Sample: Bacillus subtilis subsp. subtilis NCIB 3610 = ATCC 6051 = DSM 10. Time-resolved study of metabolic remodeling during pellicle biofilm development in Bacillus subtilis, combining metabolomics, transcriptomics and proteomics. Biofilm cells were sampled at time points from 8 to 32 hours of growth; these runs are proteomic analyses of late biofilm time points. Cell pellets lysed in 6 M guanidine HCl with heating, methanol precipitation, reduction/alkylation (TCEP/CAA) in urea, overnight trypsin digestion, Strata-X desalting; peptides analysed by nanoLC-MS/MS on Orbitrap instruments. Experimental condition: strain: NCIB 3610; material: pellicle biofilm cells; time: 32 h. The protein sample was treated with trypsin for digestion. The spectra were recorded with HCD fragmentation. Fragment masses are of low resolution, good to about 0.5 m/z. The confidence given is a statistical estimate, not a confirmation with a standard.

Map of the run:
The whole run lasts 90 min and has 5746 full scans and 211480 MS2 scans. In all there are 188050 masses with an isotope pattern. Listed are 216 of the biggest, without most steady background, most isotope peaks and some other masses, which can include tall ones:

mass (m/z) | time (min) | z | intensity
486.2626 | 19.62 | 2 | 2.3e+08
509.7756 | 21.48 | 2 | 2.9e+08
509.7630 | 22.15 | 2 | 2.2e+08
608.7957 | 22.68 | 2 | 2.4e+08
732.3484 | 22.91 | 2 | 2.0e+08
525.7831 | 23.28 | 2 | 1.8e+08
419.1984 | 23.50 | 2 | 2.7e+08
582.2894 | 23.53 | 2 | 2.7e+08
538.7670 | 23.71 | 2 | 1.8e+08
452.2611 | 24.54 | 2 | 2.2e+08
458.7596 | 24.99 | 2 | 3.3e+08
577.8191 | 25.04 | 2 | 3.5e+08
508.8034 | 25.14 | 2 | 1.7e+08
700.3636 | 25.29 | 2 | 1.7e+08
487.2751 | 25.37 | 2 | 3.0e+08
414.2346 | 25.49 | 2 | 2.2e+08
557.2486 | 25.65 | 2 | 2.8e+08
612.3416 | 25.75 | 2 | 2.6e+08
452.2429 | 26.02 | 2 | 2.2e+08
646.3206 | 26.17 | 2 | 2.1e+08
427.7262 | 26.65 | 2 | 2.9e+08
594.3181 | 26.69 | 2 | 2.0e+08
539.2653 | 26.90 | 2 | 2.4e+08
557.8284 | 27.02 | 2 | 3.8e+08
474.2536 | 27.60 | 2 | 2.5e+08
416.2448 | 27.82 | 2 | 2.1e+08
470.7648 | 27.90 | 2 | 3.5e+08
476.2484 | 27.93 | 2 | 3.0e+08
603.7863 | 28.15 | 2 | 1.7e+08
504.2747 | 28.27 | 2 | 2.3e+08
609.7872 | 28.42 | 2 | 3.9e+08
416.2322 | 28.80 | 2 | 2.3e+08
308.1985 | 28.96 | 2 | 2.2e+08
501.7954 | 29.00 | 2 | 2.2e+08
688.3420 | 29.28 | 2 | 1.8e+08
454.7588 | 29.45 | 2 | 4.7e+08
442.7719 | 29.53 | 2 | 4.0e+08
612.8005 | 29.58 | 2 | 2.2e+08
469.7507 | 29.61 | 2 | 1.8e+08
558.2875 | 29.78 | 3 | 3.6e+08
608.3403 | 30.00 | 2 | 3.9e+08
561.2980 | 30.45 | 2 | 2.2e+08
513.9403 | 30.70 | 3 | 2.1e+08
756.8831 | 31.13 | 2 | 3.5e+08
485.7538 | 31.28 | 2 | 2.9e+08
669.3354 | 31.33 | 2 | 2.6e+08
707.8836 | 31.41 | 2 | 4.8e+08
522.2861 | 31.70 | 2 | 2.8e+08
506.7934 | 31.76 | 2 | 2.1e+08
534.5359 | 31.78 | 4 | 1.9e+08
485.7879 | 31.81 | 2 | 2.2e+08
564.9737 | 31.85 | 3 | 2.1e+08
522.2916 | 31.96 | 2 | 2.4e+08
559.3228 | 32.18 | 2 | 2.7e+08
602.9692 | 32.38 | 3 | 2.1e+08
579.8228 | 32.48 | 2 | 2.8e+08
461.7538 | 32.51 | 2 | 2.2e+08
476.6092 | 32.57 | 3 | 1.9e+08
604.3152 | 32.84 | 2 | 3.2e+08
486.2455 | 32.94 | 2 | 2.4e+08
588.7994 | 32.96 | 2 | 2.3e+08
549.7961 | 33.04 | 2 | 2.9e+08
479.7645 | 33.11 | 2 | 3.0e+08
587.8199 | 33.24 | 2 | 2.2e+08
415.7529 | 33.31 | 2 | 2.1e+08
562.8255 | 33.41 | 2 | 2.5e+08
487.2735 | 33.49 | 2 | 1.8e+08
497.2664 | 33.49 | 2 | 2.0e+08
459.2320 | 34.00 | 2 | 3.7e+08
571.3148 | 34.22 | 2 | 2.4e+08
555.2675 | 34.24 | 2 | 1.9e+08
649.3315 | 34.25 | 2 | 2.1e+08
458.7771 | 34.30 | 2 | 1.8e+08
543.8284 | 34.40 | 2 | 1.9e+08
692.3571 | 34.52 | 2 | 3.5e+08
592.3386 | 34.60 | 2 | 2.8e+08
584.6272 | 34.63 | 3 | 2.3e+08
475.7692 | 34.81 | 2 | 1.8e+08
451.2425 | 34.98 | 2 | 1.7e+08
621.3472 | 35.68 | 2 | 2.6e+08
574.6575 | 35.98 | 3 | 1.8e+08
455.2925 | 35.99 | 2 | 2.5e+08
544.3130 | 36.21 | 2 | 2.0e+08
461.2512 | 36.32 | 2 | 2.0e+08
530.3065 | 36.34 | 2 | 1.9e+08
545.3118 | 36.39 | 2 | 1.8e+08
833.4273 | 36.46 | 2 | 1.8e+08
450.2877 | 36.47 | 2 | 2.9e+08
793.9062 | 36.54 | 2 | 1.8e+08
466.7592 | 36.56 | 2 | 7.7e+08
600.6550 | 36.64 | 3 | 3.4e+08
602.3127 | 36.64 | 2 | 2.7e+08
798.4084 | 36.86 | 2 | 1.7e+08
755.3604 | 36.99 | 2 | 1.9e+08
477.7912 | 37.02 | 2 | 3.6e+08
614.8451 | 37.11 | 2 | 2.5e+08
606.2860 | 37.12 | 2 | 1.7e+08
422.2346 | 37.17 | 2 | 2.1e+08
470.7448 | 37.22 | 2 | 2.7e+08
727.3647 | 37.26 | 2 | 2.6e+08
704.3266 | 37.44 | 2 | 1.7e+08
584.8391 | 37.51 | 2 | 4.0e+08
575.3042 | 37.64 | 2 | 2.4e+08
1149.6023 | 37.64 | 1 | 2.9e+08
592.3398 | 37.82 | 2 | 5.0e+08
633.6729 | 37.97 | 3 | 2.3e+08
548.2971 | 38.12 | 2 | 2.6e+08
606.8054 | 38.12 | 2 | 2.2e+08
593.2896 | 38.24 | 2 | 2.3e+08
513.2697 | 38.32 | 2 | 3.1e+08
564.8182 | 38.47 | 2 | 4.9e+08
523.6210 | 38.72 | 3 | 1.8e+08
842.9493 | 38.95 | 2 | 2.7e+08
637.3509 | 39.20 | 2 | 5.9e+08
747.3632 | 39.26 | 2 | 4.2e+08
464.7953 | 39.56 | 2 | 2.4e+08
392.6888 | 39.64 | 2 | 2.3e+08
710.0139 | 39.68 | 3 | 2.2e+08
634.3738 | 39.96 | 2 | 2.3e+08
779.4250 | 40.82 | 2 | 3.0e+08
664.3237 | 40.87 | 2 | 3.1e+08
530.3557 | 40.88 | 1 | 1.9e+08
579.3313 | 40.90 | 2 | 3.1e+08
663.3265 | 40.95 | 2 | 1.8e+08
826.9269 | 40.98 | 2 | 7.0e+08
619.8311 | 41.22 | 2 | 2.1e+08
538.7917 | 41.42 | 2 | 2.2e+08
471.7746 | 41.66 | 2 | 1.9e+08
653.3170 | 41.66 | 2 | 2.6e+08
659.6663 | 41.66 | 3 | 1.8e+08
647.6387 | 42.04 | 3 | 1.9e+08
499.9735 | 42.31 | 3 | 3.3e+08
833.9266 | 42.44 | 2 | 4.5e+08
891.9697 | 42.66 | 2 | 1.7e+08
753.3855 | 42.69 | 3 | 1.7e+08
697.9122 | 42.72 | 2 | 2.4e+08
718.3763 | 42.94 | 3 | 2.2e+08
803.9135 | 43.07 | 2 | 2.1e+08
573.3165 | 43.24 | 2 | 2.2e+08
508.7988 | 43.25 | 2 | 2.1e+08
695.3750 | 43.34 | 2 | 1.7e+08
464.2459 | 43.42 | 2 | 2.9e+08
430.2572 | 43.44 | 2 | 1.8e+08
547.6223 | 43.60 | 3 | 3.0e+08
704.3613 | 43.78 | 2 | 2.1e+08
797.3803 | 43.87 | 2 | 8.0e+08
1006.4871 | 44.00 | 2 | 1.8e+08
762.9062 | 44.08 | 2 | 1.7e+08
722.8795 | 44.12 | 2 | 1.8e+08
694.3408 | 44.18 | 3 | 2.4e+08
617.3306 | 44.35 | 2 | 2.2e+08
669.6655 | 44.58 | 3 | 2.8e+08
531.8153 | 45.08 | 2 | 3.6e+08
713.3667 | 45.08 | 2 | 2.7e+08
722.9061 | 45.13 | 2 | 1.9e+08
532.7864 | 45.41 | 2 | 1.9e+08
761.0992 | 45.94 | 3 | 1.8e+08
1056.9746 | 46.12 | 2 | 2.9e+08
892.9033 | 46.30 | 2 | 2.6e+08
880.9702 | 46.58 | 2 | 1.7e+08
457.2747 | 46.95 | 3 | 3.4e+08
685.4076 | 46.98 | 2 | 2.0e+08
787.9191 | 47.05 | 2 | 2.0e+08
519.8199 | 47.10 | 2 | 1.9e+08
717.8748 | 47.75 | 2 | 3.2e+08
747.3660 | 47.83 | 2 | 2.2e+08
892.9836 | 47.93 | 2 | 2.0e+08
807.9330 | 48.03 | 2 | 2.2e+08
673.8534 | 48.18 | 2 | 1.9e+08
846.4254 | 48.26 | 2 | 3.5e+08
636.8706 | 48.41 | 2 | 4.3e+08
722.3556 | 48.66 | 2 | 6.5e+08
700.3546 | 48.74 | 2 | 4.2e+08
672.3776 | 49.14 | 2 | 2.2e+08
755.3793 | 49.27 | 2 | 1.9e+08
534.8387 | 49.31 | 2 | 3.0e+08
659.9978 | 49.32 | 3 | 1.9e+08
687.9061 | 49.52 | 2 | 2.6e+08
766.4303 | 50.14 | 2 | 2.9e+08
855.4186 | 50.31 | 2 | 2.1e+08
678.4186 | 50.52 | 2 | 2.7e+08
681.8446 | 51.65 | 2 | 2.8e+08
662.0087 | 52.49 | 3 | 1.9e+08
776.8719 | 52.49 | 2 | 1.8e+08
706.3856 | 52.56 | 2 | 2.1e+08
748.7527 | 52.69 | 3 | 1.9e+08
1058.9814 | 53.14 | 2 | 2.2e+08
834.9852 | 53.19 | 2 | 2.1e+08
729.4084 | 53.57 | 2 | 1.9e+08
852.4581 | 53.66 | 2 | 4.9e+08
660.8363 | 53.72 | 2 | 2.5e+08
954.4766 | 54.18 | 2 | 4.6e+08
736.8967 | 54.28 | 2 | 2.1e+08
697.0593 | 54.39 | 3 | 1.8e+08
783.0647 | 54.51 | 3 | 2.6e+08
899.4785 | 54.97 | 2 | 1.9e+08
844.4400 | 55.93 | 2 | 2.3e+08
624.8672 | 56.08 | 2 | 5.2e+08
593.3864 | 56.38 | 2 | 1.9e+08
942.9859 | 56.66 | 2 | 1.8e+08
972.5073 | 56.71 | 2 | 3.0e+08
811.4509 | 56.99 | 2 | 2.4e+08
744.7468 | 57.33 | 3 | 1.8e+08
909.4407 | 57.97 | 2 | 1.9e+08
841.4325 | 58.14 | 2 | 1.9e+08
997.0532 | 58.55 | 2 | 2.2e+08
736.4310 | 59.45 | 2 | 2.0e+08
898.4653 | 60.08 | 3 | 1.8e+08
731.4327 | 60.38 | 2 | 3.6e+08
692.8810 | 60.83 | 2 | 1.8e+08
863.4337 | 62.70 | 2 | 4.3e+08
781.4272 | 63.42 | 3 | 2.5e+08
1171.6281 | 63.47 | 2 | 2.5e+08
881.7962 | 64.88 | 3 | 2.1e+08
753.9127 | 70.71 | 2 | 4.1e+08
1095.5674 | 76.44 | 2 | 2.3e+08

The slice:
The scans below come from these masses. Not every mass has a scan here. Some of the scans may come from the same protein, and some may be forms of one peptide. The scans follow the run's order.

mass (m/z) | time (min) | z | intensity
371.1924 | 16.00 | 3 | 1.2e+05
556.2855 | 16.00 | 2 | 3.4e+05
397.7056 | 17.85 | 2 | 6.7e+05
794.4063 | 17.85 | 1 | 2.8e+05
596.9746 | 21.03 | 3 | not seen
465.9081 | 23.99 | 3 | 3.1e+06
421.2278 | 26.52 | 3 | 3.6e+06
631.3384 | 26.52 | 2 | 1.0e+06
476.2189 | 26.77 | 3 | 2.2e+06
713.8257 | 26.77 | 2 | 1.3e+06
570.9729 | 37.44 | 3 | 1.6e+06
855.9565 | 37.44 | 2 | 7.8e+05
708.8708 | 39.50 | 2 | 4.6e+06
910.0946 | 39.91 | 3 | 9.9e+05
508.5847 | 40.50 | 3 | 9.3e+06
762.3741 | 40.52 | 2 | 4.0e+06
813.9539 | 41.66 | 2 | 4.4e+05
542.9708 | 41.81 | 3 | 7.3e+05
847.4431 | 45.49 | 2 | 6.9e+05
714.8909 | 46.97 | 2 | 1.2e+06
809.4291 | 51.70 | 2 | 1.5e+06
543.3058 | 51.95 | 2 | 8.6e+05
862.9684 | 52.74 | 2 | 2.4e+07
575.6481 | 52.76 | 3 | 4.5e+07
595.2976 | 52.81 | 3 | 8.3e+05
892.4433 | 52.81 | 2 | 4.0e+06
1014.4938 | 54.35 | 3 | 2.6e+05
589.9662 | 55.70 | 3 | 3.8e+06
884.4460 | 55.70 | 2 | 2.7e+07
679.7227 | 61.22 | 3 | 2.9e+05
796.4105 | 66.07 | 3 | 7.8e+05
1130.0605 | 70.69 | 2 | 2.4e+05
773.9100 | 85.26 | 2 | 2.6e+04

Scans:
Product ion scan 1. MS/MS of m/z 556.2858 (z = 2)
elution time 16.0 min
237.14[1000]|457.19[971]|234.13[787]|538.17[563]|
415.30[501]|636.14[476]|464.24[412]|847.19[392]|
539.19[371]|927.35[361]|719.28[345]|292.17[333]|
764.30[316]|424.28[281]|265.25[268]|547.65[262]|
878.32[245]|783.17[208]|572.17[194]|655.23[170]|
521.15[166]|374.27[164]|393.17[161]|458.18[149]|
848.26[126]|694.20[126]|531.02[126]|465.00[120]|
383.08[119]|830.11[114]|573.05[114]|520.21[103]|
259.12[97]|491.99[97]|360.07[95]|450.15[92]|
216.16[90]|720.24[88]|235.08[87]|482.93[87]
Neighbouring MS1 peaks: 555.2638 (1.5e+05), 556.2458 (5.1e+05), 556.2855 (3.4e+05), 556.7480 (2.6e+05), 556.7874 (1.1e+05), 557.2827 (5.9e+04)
Best candidate: AIYKGETDSK, 99%
Labelled peaks: 234.13 y2 | 636.14 y6 | 464.24 y8(2+) | 927.35 y8 | 764.30 y7 | 878.32 b8 | 450.15 y4

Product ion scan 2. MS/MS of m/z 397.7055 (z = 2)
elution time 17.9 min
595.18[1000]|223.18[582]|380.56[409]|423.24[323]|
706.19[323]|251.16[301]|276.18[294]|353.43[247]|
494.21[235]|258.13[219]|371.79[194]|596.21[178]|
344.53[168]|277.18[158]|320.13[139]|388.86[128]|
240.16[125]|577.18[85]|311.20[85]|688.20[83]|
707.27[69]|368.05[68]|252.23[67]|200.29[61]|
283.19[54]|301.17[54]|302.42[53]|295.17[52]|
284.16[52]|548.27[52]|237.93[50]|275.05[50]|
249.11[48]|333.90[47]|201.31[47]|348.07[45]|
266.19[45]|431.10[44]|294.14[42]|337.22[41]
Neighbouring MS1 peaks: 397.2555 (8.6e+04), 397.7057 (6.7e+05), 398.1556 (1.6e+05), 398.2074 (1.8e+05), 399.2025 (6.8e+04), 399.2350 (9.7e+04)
Best candidate: AQTAFEK, 99%
Labelled peaks: 595.18 y5 | 423.24 y3 | 276.18 y2 | 494.21 y4 | 258.13 y2-18 | 596.21 y5 iso1 | 388.86 p-18(2+) | 283.19 b3-18 | 301.17 b3

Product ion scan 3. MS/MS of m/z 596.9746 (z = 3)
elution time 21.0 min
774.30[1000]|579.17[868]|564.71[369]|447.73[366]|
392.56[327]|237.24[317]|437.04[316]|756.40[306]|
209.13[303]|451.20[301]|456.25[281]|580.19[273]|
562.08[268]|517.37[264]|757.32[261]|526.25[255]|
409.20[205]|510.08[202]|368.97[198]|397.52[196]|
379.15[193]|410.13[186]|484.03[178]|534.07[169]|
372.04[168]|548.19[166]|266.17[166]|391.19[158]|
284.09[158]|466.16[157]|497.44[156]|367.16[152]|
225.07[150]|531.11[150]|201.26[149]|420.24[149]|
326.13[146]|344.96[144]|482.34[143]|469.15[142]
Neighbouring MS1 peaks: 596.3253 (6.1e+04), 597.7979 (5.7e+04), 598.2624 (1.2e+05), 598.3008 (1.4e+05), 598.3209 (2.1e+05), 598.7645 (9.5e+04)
Best candidate: no confident match

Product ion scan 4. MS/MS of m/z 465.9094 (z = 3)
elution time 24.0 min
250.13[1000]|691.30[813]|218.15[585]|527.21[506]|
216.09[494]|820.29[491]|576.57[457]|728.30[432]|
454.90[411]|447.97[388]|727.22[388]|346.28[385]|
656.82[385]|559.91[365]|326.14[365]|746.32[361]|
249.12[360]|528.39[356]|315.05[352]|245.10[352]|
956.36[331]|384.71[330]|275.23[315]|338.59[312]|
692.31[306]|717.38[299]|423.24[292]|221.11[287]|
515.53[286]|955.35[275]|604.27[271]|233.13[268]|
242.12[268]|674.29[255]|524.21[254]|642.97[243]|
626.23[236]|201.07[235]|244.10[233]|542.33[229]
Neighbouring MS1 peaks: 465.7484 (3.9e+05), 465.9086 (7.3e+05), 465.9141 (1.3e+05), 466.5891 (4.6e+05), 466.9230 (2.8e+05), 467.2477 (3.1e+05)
Best candidate: NYANLESSEIKK, 99%
Labelled peaks: 250.13 a2 | 691.30 y6 | 820.29 y7 | 346.28 y6(2+) | 559.91 y10(2+) | 275.23 y2 | 692.31 y6 iso1 | 515.53 y9-18(2+) | 604.27 y5 | 674.29 y6-17 | 524.21 y9(2+)

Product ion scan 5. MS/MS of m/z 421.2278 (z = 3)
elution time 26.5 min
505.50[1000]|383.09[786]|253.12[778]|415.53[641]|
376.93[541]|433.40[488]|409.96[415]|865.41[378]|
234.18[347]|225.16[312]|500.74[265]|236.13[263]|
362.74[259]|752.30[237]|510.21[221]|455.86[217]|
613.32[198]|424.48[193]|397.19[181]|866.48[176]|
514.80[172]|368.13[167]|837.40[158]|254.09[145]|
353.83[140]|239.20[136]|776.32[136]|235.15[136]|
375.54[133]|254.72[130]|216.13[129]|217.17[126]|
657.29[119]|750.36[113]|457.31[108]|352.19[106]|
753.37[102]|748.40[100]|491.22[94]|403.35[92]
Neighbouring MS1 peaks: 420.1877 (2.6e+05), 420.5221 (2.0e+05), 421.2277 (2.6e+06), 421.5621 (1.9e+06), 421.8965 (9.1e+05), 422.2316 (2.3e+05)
Best candidate: DHVRPFLYSK, 99%
Labelled peaks: 505.50 y8(2+) | 383.09 y9(3+) | 253.12 b2 | 415.53 p-18(3+) | 376.93 b6(2+) | 433.40 b7(2+) | 865.41 b7 | 234.18 y2 | 225.16 a2 | 752.30 b6 | 510.21 y4 | 455.86 y7(2+) | 397.19 y3 | 866.48 b7 iso1 | 514.80 b8(2+) | 254.72 b4(2+) | 216.13 y2-18 | 657.29 y5 | 352.19 b3 | 753.37 b6 iso1 | 491.22 b4-17

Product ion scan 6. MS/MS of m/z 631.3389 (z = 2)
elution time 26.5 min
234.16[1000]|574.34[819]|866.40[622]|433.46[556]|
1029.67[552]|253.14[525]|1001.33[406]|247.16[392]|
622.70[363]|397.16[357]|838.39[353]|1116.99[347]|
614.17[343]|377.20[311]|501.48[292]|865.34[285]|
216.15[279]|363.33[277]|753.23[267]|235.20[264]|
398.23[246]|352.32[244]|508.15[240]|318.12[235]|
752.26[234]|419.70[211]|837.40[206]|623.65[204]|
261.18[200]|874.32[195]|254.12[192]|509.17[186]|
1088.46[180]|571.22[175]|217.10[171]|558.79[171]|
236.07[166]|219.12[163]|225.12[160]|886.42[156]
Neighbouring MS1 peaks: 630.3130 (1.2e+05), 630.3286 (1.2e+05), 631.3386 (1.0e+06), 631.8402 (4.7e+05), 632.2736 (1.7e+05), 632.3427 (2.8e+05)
Same neutral mass as scan 5, at another charge and at about the same time. The peaks in common include that scan's b2, b3, b6, b7, b7(2+), y2 and y3.
Best candidate: DHVRPFLYSK, 99%
Labelled peaks: 234.16 y2 | 433.46 b7(2+) | 253.14 b2 | 622.70 p-18(2+) | 397.16 y3 | 865.34 b7 | 216.15 y2-18 | 352.32 b3 | 508.15 b4 | 752.26 b6 | 837.40 a7 | 225.12 a2

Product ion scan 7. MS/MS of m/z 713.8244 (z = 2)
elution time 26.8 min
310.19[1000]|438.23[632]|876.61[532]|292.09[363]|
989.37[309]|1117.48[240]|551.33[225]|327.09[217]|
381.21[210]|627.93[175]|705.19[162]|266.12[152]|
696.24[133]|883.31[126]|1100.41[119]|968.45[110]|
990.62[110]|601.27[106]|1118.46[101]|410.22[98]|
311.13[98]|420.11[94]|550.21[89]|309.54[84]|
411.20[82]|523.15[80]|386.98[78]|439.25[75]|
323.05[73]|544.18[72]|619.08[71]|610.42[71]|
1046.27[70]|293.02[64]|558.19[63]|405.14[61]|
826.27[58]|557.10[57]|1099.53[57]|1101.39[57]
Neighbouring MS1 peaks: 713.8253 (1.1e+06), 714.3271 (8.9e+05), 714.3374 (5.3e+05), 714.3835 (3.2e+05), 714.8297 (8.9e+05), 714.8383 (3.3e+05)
Best candidate: DGHQIGSMGYAYK, 99%
Labelled peaks: 310.19 y2 or b3 | 438.23 b4 | 876.61 y8 | 292.09 b3-18 or y2-18 | 989.37 y9 | 1117.48 b11 or y10 | 551.33 b5 | 381.21 y3 | 627.93 y11(2+) | 883.31 b9 | 1100.41 b11-17 | 601.27 y5 | 410.22 a4 or y7(2+) | 420.11 b4-18 | 523.15 a5 | 439.25 b4 iso1 | 544.18 y4 | 1046.27 b10 | 826.27 b8 | 1101.39 b11-17 iso1

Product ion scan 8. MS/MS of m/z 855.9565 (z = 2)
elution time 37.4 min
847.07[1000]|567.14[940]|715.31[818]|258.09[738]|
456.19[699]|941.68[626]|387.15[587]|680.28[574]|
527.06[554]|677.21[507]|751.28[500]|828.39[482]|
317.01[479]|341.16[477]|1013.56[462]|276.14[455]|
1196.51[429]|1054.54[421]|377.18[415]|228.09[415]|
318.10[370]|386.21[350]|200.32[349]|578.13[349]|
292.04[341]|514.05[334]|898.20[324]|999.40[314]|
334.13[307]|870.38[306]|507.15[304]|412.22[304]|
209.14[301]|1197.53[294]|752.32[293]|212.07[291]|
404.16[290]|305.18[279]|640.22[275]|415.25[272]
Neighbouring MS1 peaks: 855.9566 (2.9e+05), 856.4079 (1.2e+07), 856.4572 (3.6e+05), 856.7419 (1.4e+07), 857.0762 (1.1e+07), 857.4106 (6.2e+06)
Best candidate: QVSGGDIILLHASDSAK, 99%
Labelled peaks: 847.07 p-18(2+) | 715.31 y7 | 828.39 y8 | 1054.54 y10 | 228.09 b2 | 578.13 y6 | 507.15 y5 | 305.18 y3 | 640.22 b7-17

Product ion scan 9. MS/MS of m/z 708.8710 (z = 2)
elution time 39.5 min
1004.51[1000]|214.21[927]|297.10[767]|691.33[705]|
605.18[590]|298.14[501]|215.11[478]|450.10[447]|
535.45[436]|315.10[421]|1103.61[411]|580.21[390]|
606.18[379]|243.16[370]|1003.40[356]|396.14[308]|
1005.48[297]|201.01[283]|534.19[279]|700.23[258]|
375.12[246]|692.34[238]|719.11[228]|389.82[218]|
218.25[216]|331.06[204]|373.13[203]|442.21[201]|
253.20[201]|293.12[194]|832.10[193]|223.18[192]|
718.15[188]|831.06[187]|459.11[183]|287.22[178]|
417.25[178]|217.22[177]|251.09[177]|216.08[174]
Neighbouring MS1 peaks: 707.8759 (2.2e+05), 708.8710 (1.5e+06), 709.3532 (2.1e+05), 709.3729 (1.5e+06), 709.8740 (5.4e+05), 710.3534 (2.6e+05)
Best candidate: NVTVGDLIANSDAK, 99%
Labelled peaks: 214.21 b2 | 297.10 b3-18 | 605.18 y6 | 315.10 b3 | 1003.40 y10 | 396.14 b4-18 | 201.01 y2-17 | 534.19 y5 | 218.25 y2 | 718.15 y7 | 287.22 a3

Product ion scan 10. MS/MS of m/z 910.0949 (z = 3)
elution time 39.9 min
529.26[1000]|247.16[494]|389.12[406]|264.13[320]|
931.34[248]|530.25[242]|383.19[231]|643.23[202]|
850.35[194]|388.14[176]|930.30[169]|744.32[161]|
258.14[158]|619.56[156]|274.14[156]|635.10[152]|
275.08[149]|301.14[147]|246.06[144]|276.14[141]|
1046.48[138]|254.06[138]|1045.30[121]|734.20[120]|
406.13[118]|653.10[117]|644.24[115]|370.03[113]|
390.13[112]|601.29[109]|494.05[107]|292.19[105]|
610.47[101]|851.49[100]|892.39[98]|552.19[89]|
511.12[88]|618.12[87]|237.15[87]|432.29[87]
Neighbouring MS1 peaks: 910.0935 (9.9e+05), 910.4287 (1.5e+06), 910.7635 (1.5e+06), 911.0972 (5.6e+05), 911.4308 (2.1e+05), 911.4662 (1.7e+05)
Best candidate: QYNYTVVHYSVNSQDWTNPGVEK, 90%
Labelled peaks: 529.26 y5 | 389.12 b3-17 | 264.13 a2 | 931.34 y16(2+) | 530.25 y5 iso1 | 643.23 y6 | 850.35 b7-18 | 388.14 b3-18 | 930.30 y8 | 744.32 y7 | 274.14 b2-18 | 276.14 y2 | 1045.30 y9 | 406.13 b3 | 390.13 b3-17 iso1 | 292.19 b2 | 851.49 b7-18 iso1 | 552.19 b4-17 | 432.29 y4

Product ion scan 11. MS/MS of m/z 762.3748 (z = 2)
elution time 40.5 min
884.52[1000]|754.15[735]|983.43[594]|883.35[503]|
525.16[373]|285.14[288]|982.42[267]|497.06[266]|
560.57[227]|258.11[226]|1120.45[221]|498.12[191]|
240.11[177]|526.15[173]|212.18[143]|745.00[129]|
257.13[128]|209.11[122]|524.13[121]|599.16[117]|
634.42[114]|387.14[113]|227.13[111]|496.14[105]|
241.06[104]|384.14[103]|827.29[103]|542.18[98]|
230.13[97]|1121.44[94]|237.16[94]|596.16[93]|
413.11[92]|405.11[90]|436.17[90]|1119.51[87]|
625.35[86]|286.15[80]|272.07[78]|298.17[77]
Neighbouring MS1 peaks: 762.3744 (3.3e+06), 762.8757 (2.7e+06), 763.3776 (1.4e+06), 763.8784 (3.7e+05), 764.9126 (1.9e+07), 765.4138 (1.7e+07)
Best candidate: QEFHVGNLYFNR, 99%
Labelled peaks: 754.15 p-17(2+) | 883.35 y7 | 525.16 b4-17 | 982.42 y8 | 258.11 b2 | 240.11 b2-18 | 526.15 b4-17 iso1 | 524.13 b4-18 | 599.16 y4 | 387.14 b3-18 | 542.18 b4 | 230.13 a2 | 405.11 b3 | 436.17 y3 | 1119.51 y9 | 272.07 y2-17

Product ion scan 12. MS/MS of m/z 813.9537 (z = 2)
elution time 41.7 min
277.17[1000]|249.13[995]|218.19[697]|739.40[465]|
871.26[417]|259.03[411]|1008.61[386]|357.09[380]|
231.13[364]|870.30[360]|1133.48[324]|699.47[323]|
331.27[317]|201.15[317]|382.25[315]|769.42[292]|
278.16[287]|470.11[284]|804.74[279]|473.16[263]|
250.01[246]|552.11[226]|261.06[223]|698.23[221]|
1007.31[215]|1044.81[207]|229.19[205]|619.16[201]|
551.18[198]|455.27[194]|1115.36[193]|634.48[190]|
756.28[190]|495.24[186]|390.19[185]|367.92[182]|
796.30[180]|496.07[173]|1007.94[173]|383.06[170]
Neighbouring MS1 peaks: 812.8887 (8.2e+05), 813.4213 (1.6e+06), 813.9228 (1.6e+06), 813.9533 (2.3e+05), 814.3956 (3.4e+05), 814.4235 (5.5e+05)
Best candidate: DIQLLRPPTGQFNK, 99%
Labelled peaks: 739.40 b6 | 357.09 b3 | 201.15 a2 | 470.11 b4 | 804.74 p-18(2+) | 261.06 y2 | 229.19 b2 | 756.28 y13(2+) | 390.19 y3-18

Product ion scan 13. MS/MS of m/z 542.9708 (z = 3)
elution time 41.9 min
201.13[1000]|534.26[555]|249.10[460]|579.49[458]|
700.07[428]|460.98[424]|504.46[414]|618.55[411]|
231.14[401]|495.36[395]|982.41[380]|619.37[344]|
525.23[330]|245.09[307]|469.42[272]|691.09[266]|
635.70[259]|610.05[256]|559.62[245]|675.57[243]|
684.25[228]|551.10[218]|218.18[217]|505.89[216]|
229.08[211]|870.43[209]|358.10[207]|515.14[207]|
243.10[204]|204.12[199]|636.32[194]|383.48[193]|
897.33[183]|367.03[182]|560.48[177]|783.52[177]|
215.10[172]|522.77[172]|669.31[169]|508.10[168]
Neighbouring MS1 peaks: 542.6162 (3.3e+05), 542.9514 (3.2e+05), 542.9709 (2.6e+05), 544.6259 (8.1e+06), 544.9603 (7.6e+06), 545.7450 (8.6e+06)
Best candidate: DIQLLRPPTGQFNK, 90%
Labelled peaks: 201.13 a2 | 579.49 y10(2+) | 700.07 y12(2+) | 691.09 y12-18(2+) | 635.70 y11(2+) | 684.25 b12(2+) | 229.08 b2 | 243.10 y2-18 | 522.77 y9(2+)

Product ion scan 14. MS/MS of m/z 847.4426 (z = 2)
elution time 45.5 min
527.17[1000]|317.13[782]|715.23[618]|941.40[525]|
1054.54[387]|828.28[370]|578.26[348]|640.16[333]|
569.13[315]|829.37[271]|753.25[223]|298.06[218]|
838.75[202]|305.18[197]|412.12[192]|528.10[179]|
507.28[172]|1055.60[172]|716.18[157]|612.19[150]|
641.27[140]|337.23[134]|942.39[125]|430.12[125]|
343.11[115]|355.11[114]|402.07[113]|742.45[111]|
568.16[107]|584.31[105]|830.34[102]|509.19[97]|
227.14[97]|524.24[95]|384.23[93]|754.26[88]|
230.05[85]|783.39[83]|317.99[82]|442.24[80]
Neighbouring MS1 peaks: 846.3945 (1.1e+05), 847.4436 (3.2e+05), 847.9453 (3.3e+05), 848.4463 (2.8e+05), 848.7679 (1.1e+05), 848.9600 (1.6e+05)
Against scan 8, the neutral mass is about 17.03 Da lighter. Shared peaks include that scan's y3, y5, y6, y7, y8 and y10.
Best candidate: [Gln->pyro-Glu]-QVSGGDIILLHASDSAK, 99%
Labelled peaks: 527.17 b6 | 715.23 y7 | 941.40 y9 | 1054.54 y10 | 828.28 y8 | 578.26 y6 | 640.16 b7 | 753.25 b8 | 298.06 b3 | 305.18 y3 | 412.12 b5 | 528.10 b6 iso1 | 507.28 y5 | 1055.60 y10 iso1 | 716.18 y7 iso1 | 612.19 a7 | 641.27 b7 iso1 | 337.23 b4-18 | 942.39 y9 iso1 | 355.11 b4 | 402.07 y4-18 | 742.45 y15(2+) | 584.31 y11(2+) | 509.19 b6-18 | 754.26 b8 iso1

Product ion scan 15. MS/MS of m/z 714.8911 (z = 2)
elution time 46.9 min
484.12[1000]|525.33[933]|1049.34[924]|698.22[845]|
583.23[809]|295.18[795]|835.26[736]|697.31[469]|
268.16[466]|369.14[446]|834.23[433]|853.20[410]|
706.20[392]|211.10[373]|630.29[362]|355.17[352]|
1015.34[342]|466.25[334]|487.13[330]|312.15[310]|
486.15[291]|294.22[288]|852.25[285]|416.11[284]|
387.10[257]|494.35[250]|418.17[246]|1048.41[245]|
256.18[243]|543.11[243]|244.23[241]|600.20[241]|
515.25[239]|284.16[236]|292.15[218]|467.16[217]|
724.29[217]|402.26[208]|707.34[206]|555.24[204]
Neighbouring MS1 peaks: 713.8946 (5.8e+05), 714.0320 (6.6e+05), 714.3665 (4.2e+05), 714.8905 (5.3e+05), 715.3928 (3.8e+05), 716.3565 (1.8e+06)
Best candidate: AVPLPVFSTDTGPK, 99%
Labelled peaks: 268.16 b3 | 706.20 p-18(2+) | 630.29 y12(2+) | 852.25 y8 | 1048.41 y10 | 244.23 y2 | 600.20 y6-18 | 284.16 y3-17 | 724.29 b7 | 402.26 y4

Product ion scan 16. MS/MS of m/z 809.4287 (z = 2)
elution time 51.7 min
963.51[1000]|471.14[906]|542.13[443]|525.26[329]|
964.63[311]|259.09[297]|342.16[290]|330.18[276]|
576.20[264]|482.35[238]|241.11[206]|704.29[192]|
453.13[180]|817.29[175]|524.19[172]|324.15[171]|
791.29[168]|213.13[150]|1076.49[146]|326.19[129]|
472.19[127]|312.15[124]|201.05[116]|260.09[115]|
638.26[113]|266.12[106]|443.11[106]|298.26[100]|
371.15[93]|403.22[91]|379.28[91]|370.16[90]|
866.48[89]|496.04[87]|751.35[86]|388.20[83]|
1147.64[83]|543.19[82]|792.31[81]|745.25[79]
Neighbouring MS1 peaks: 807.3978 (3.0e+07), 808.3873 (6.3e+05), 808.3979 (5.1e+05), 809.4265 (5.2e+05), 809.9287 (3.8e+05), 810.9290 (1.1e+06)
Best candidate: [Gln->pyro-Glu]-QTEEALPDIIHQLK, 99%
Labelled peaks: 963.51 y8 | 471.14 b4 | 542.13 b5 | 525.26 y4 | 964.63 y8 iso1 | 342.16 b3 | 482.35 y8(2+) | 453.13 b4-18 | 524.19 b5-18 | 324.15 b3-18 | 213.13 b2 | 1076.49 y9 or b10-17 | 472.19 b4 iso1 | 638.26 y5 or b6-17 | 443.11 a4 | 371.15 y3-17 | 370.16 y3-18 | 866.48 y7 | 751.35 y6 | 388.20 y3 | 1147.64 y10 | 543.19 b5 iso1

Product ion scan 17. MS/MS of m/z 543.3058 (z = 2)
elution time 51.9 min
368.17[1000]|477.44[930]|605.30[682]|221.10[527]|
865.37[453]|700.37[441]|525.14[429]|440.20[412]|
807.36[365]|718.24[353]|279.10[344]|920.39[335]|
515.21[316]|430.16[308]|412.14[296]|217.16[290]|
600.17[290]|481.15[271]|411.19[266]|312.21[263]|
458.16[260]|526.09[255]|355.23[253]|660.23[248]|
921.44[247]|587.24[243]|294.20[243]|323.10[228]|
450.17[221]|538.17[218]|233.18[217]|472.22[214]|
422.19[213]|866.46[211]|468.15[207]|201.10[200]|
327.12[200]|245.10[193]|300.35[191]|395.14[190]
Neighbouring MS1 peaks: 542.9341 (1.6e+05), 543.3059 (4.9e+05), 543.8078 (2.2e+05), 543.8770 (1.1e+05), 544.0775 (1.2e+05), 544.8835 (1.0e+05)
Best candidate: GYFIKPTIF, 99%
Labelled peaks: 368.17 b3 | 477.44 y4 | 605.30 y5 | 221.10 b2 | 865.37 y7 | 807.36 b7 | 718.24 y6 | 279.10 y2 | 920.39 b8 | 515.21 y8(2+) | 481.15 b4 | 921.44 b8 iso1 | 587.24 y5-18 | 866.46 y7 iso1

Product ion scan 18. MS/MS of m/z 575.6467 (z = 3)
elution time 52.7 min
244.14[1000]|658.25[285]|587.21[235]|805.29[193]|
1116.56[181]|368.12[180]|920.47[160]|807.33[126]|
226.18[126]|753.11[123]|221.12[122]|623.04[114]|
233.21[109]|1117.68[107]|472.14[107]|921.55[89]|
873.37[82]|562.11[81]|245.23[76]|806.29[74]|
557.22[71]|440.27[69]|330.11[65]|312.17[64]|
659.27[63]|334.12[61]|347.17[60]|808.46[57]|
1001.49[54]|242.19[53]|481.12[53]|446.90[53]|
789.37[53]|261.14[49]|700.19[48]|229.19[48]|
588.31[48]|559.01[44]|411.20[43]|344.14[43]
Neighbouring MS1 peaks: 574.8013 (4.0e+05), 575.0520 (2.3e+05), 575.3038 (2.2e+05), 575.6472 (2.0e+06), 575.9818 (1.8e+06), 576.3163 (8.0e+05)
Against scan 17, this peptide measures about 639.32 Da heavier. Recurring here: that scan's b2, b3, b4, b7 and b8. Moved by the same mass: scan 17's y4 to 1116.56 (y10 here).
Best candidate: GYFIKPTIFADLDPK, 99%
Labelled peaks: 244.14 y2 | 658.25 y6 | 587.21 y5 | 805.29 y7 | 1116.56 y10 | 368.12 b3 | 920.47 b8 | 807.33 b7 | 226.18 y2-18 | 753.11 y13(2+) | 221.12 b2 | 623.04 y11(2+) | 1117.68 y10 iso1 | 472.14 y4 | 921.55 b8 iso1 | 806.29 y7 iso1 | 659.27 y6 iso1 | 808.46 b7 iso1 | 1001.49 y9-18 | 481.12 b4 | 789.37 b7-18 | 588.31 y5 iso1 | 559.01 y10(2+)

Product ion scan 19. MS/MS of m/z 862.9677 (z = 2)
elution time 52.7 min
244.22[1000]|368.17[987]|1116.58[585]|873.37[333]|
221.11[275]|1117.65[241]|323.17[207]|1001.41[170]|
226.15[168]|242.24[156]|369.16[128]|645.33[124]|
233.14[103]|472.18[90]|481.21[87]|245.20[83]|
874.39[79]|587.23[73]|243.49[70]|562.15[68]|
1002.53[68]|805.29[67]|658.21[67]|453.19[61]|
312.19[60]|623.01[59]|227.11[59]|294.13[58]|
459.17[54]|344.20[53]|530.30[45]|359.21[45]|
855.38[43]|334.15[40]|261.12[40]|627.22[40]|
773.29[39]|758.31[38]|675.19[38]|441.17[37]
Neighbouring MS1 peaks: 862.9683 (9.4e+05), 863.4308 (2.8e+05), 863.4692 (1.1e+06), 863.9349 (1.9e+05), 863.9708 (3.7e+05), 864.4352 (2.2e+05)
Same neutral mass as scan 18, at another charge and at about the same time. Shared peaks include that scan's b4, y2, y4, y5, y6, y7, y10 and y11(2+).
Best candidate: GYFIKPTIFADLDPK, 99%
Labelled peaks: 244.22 y2 | 368.17 b3 | 1116.58 y10 | 221.11 b2 | 1117.65 y10 iso1 | 1001.41 y9-18 | 226.15 y2-18 | 369.16 b3 iso1 | 472.18 y4 | 481.21 b4 | 587.23 y5 | 805.29 y7 | 658.21 y6 | 453.19 a4 | 623.01 y11(2+) | 359.21 y3

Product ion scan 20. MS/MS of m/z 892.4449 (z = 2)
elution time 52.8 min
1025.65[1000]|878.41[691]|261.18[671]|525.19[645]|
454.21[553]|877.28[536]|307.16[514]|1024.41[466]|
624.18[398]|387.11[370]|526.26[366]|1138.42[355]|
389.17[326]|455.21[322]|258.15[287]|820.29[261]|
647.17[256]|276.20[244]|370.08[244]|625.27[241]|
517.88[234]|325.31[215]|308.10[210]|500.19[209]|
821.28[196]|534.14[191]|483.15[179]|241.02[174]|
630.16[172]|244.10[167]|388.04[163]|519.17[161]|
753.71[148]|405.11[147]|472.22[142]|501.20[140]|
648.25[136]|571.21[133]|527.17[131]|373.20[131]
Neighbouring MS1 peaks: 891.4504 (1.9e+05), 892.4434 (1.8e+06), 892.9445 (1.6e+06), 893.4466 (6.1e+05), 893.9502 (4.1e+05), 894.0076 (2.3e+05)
Best candidate: LM[Oxidation]QEEIFGPVVAFC[Carbamidomethyl]K, 99%
Labelled peaks: 261.18 b2 | 525.19 y4 | 454.21 y3 | 877.28 y8 | 307.16 y2 | 1024.41 y9 | 624.18 y5 | 389.17 b3 | 820.29 y7 | 647.17 b5 | 500.19 b4-18 | 630.16 b5-17 | 648.25 b5 iso1

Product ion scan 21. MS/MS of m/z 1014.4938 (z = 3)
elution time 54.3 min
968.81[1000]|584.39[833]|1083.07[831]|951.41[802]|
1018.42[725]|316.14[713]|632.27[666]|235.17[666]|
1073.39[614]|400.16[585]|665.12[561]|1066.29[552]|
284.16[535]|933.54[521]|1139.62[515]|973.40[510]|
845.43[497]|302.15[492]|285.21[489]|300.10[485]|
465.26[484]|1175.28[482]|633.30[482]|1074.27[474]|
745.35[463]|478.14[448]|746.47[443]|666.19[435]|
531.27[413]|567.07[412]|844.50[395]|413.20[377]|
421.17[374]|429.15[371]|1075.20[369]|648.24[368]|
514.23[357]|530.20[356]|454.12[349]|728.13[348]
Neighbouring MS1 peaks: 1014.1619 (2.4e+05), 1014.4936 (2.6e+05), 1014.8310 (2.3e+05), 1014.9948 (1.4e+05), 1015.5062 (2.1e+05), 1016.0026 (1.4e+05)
Best candidate: VSDFDEALEVAN[Deamidated]NTEYGLTGAVITNNRK, 25%; VSDFDEALEVANN[Deamidated]TEYGLTGAVITNNRK, 20%; VSDFDEALEVANNTEYGLTGAVITNN[Deamidated]RK, 15%; VSDFDEALEVANNTEYGLTGAVITN[Deamidated]NRK, 10%
Localization is not certain.
Labelled peaks, taking the likeliest candidate: 968.81 y18(2+) | 584.39 y16(3+) | 1083.07 y20(2+) | 1018.42 y19(2+) | 632.27 y5 | 1073.39 y10 | 933.54 y17(2+) | 1139.62 y21(2+) | 302.15 b3 | 1175.28 y22(2+) | 1074.27 y10 iso1 | 745.35 y6 | 531.27 y4 | 844.50 y7

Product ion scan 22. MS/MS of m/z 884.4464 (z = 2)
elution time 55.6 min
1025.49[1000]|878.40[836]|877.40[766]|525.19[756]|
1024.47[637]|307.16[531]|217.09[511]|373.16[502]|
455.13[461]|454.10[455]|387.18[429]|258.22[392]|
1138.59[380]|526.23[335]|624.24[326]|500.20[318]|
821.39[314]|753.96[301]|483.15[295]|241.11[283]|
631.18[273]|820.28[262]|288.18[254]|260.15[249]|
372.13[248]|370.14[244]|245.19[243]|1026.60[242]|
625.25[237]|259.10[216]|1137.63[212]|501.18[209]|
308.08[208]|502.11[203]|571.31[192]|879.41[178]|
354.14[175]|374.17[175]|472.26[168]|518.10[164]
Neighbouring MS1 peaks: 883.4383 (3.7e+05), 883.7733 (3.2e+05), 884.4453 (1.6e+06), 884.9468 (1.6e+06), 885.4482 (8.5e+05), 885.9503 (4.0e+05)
Compared with scan 20, this peptide measures about 16.00 Da lighter. The peaks in common include scan 20's y2, y3, y4, y5, y7, y8 and y9. Moved by the same mass: that scan's b2 to 245.19, b3 to 373.16, b5 to 631.18.
Best candidate: LMQEEIFGPVVAFC[Carbamidomethyl]K, 99%
Labelled peaks: 877.40 y8 | 525.19 y4 | 1024.47 y9 | 307.16 y2 | 217.09 a2 | 373.16 b3 | 454.10 y3 | 526.23 y4 iso1 | 624.24 y5 | 631.18 b5 | 820.28 y7 | 245.19 b2 | 1137.63 y10 | 374.17 b3 iso1

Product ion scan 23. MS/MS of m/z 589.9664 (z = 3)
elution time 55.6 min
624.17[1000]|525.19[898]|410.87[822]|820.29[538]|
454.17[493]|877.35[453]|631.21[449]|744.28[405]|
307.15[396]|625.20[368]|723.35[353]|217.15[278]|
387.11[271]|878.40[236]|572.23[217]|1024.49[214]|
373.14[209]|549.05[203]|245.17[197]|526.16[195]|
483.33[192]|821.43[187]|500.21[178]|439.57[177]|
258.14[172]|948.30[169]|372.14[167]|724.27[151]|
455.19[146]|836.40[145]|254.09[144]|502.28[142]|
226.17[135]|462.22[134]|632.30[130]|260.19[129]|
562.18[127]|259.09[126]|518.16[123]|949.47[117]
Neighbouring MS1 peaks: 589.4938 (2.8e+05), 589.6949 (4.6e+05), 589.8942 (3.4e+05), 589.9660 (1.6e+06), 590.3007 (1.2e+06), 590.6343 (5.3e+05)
The same neutral mass as scan 22, at another charge and at about the same time. Shared peaks include scan 22's b5, y2, y3, y4, y5, y7, y8 and y9.
Best candidate: LMQEEIFGPVVAFC[Carbamidomethyl]K, 99%
Labelled peaks: 624.17 y5 | 525.19 y4 | 410.87 y7(2+) | 820.29 y7 | 454.17 y3 | 877.35 y8 | 631.21 b5 | 744.28 b6 | 307.15 y2 | 625.20 y5 iso1 | 723.35 y6 | 217.15 a2 | 878.40 y8 iso1 | 1024.49 y9 | 373.14 b3 | 245.17 b2 | 526.16 y4 iso1 | 821.43 y7 iso1 | 439.57 y8(2+) | 948.30 b8 | 724.27 y6 iso1 | 455.19 y3 iso1 | 502.28 b4 | 632.30 b5 iso1 | 949.47 b8 iso1

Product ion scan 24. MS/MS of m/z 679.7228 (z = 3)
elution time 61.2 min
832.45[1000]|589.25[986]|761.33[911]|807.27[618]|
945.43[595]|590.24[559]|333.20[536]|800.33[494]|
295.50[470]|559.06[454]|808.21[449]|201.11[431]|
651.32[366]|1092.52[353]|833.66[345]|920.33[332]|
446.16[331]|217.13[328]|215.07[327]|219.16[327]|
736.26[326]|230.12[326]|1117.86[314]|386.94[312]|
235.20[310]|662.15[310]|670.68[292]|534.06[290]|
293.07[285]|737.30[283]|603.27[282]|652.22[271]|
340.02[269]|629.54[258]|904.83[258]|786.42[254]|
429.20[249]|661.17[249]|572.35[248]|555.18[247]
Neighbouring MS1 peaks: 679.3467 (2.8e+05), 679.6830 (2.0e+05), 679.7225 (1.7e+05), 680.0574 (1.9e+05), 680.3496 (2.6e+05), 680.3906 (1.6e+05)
Best candidate: KKTELSIYELASDILSVK, 90%
Labelled peaks: 832.45 y8 | 761.33 y7 | 945.43 y9 | 333.20 y3 | 800.33 b7 | 1092.52 b9 | 446.16 y4 | 603.27 b10(2+) | 429.20 y4-17 | 572.35 a5

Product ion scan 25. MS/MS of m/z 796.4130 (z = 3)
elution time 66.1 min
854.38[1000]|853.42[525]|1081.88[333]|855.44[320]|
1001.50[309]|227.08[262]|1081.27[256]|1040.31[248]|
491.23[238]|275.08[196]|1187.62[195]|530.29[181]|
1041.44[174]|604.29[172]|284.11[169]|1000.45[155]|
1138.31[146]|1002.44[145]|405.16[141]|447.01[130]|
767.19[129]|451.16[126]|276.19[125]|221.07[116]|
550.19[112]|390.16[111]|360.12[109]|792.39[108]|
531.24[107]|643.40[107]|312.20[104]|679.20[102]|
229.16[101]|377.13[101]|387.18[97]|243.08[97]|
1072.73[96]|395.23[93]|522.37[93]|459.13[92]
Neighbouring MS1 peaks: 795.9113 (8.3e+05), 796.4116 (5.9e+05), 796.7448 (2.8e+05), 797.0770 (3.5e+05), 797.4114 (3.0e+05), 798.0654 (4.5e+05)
Best candidate: ILGYDDVELESLWSYLTDKK, 90%
Labelled peaks: 854.38 y7 | 855.44 y7 iso1 | 227.08 b2 | 1081.27 y18(2+) | 1040.31 y8 | 491.23 y4 | 275.08 y2 | 1041.44 y8 iso1 | 604.29 y5 | 284.11 b3 | 1000.45 b9-18 | 767.19 b13(2+) or y6 | 390.16 y3

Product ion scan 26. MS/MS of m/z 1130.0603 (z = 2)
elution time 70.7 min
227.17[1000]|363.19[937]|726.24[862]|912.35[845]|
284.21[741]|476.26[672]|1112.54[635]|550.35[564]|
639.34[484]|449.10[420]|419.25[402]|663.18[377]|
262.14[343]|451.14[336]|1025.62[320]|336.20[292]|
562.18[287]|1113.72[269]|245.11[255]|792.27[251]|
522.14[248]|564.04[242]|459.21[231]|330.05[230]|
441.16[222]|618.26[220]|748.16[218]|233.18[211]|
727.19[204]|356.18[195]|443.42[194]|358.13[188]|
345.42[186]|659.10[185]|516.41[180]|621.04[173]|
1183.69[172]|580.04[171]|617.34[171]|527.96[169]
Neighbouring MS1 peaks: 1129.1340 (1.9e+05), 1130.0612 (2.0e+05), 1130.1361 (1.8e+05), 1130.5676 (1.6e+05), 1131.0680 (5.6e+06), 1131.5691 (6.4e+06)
Against scan 25, the neutral mass is about 128.11 Da lighter. Recurring here: that scan's b2 and b3. Moved by the same mass: scan 25's y3 to 262.14 (y2 here), y4 to 363.19 (y3 here), y5 to 476.26 (y4 here), y7 to 726.24 (y6 here), y8 to 912.35 (y7 here).
Best candidate: ILGYDDVELESLWSYLTDK, 99%
Labelled peaks: 227.17 b2 | 363.19 y3 | 726.24 y6 | 912.35 y7 | 284.21 b3 | 476.26 y4 | 1112.54 y9 | 639.34 y5 | 419.25 a4 | 262.14 y2 | 1025.62 y8 | 562.18 b5 | 1113.72 y9 iso1 | 245.11 y2-17 | 459.21 y4-17 | 727.19 y6 iso1

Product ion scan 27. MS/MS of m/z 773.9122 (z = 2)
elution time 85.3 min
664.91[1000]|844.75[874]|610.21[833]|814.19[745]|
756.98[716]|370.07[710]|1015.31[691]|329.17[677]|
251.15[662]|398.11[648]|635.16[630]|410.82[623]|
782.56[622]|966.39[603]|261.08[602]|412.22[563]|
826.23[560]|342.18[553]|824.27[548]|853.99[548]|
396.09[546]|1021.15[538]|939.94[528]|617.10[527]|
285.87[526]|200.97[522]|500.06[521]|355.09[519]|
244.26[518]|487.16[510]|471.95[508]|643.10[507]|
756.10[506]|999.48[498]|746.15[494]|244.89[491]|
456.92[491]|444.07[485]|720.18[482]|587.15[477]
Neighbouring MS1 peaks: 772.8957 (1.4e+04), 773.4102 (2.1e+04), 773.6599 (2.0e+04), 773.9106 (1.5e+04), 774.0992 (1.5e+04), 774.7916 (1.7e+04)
Best candidate: no confident match

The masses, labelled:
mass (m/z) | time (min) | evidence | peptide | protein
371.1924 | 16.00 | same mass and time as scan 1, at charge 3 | AIYKGETDSK | pdaB
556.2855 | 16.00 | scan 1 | AIYKGETDSK | pdaB
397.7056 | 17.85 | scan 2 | AQTAFEK | pdaB
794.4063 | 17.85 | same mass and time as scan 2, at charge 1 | AQTAFEK | pdaB
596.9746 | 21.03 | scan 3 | unknown | -
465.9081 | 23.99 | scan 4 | NYANLESSEIKK | pdaB
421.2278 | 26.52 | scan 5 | DHVRPFLYSK | comN
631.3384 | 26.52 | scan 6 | DHVRPFLYSK | comN
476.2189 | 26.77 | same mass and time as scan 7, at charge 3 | DGHQIGSMGYAYK | pdaB
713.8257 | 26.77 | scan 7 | DGHQIGSMGYAYK | pdaB
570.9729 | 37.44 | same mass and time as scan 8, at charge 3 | QVSGGDIILLHASDSAK | pdaB
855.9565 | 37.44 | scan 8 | QVSGGDIILLHASDSAK | pdaB
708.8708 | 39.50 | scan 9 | NVTVGDLIANSDAK | pdaB
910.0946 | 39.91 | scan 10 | QYNYTVVHYSVNSQDWTNPGVEK | pdaB
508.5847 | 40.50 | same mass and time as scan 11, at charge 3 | QEFHVGNLYFNR | putC
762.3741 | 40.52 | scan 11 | QEFHVGNLYFNR | putC
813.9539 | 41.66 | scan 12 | DIQLLRPPTGQFNK | pdaB
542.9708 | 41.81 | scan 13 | DIQLLRPPTGQFNK | pdaB
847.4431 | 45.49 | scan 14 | [Gln->pyro-Glu]-QVSGGDIILLHASDSAK | pdaB
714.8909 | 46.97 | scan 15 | AVPLPVFSTDTGPK | pdaB
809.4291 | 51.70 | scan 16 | [Gln->pyro-Glu]-QTEEALPDIIHQLK | pdaB
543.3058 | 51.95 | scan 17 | GYFIKPTIF | putC
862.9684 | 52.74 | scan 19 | GYFIKPTIFADLDPK | putC
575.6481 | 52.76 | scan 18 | GYFIKPTIFADLDPK | putC
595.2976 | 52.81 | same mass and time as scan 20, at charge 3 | LM[Oxidation]QEEIFGPVVAFC[Carbamidomethyl]K | putC
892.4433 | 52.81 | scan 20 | LM[Oxidation]QEEIFGPVVAFC[Carbamidomethyl]K | putC
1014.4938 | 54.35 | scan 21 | VSDFDEALEVAN[Deamidated]NTEYGLTGAVITNNRK (only a guess) | putC, if the peptide is right
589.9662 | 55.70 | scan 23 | LMQEEIFGPVVAFC[Carbamidomethyl]K | putC
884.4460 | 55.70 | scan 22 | LMQEEIFGPVVAFC[Carbamidomethyl]K | putC
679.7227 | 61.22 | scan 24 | KKTELSIYELASDILSVK | comN
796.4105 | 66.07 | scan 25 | ILGYDDVELESLWSYLTDKK | comN
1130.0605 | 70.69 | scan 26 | ILGYDDVELESLWSYLTDK | comN
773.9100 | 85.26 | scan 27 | unknown | -

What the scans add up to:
- Scans 1, 2, 4, 7, 8, 9, 10, 12, 13, 14, 15 and 16: 10 peptides of Probable polysaccharide deacetylase PdaB (pdaB, P50865). These scans cover residues 34-57, 109-133, 138-144, 149-162, 170-192, 200-230 and 236-249 of its 254 residues.
- Scans 5, 6, 24, 25 and 26: 4 peptides of Post-transcriptional regulator ComN (comN, O32049). These scans cover residues 11-20, 26-45 and 48-65 of its 98 residues.
- Scans 11, 17, 18, 19, 20, 22 and 23: 4 peptides of 1-pyrroline-5-carboxylate dehydrogenase 2 (putC, P94391). These scans cover residues 395-409, 412-426 and 461-472 of its 515 residues. Scan 21 may belong here too.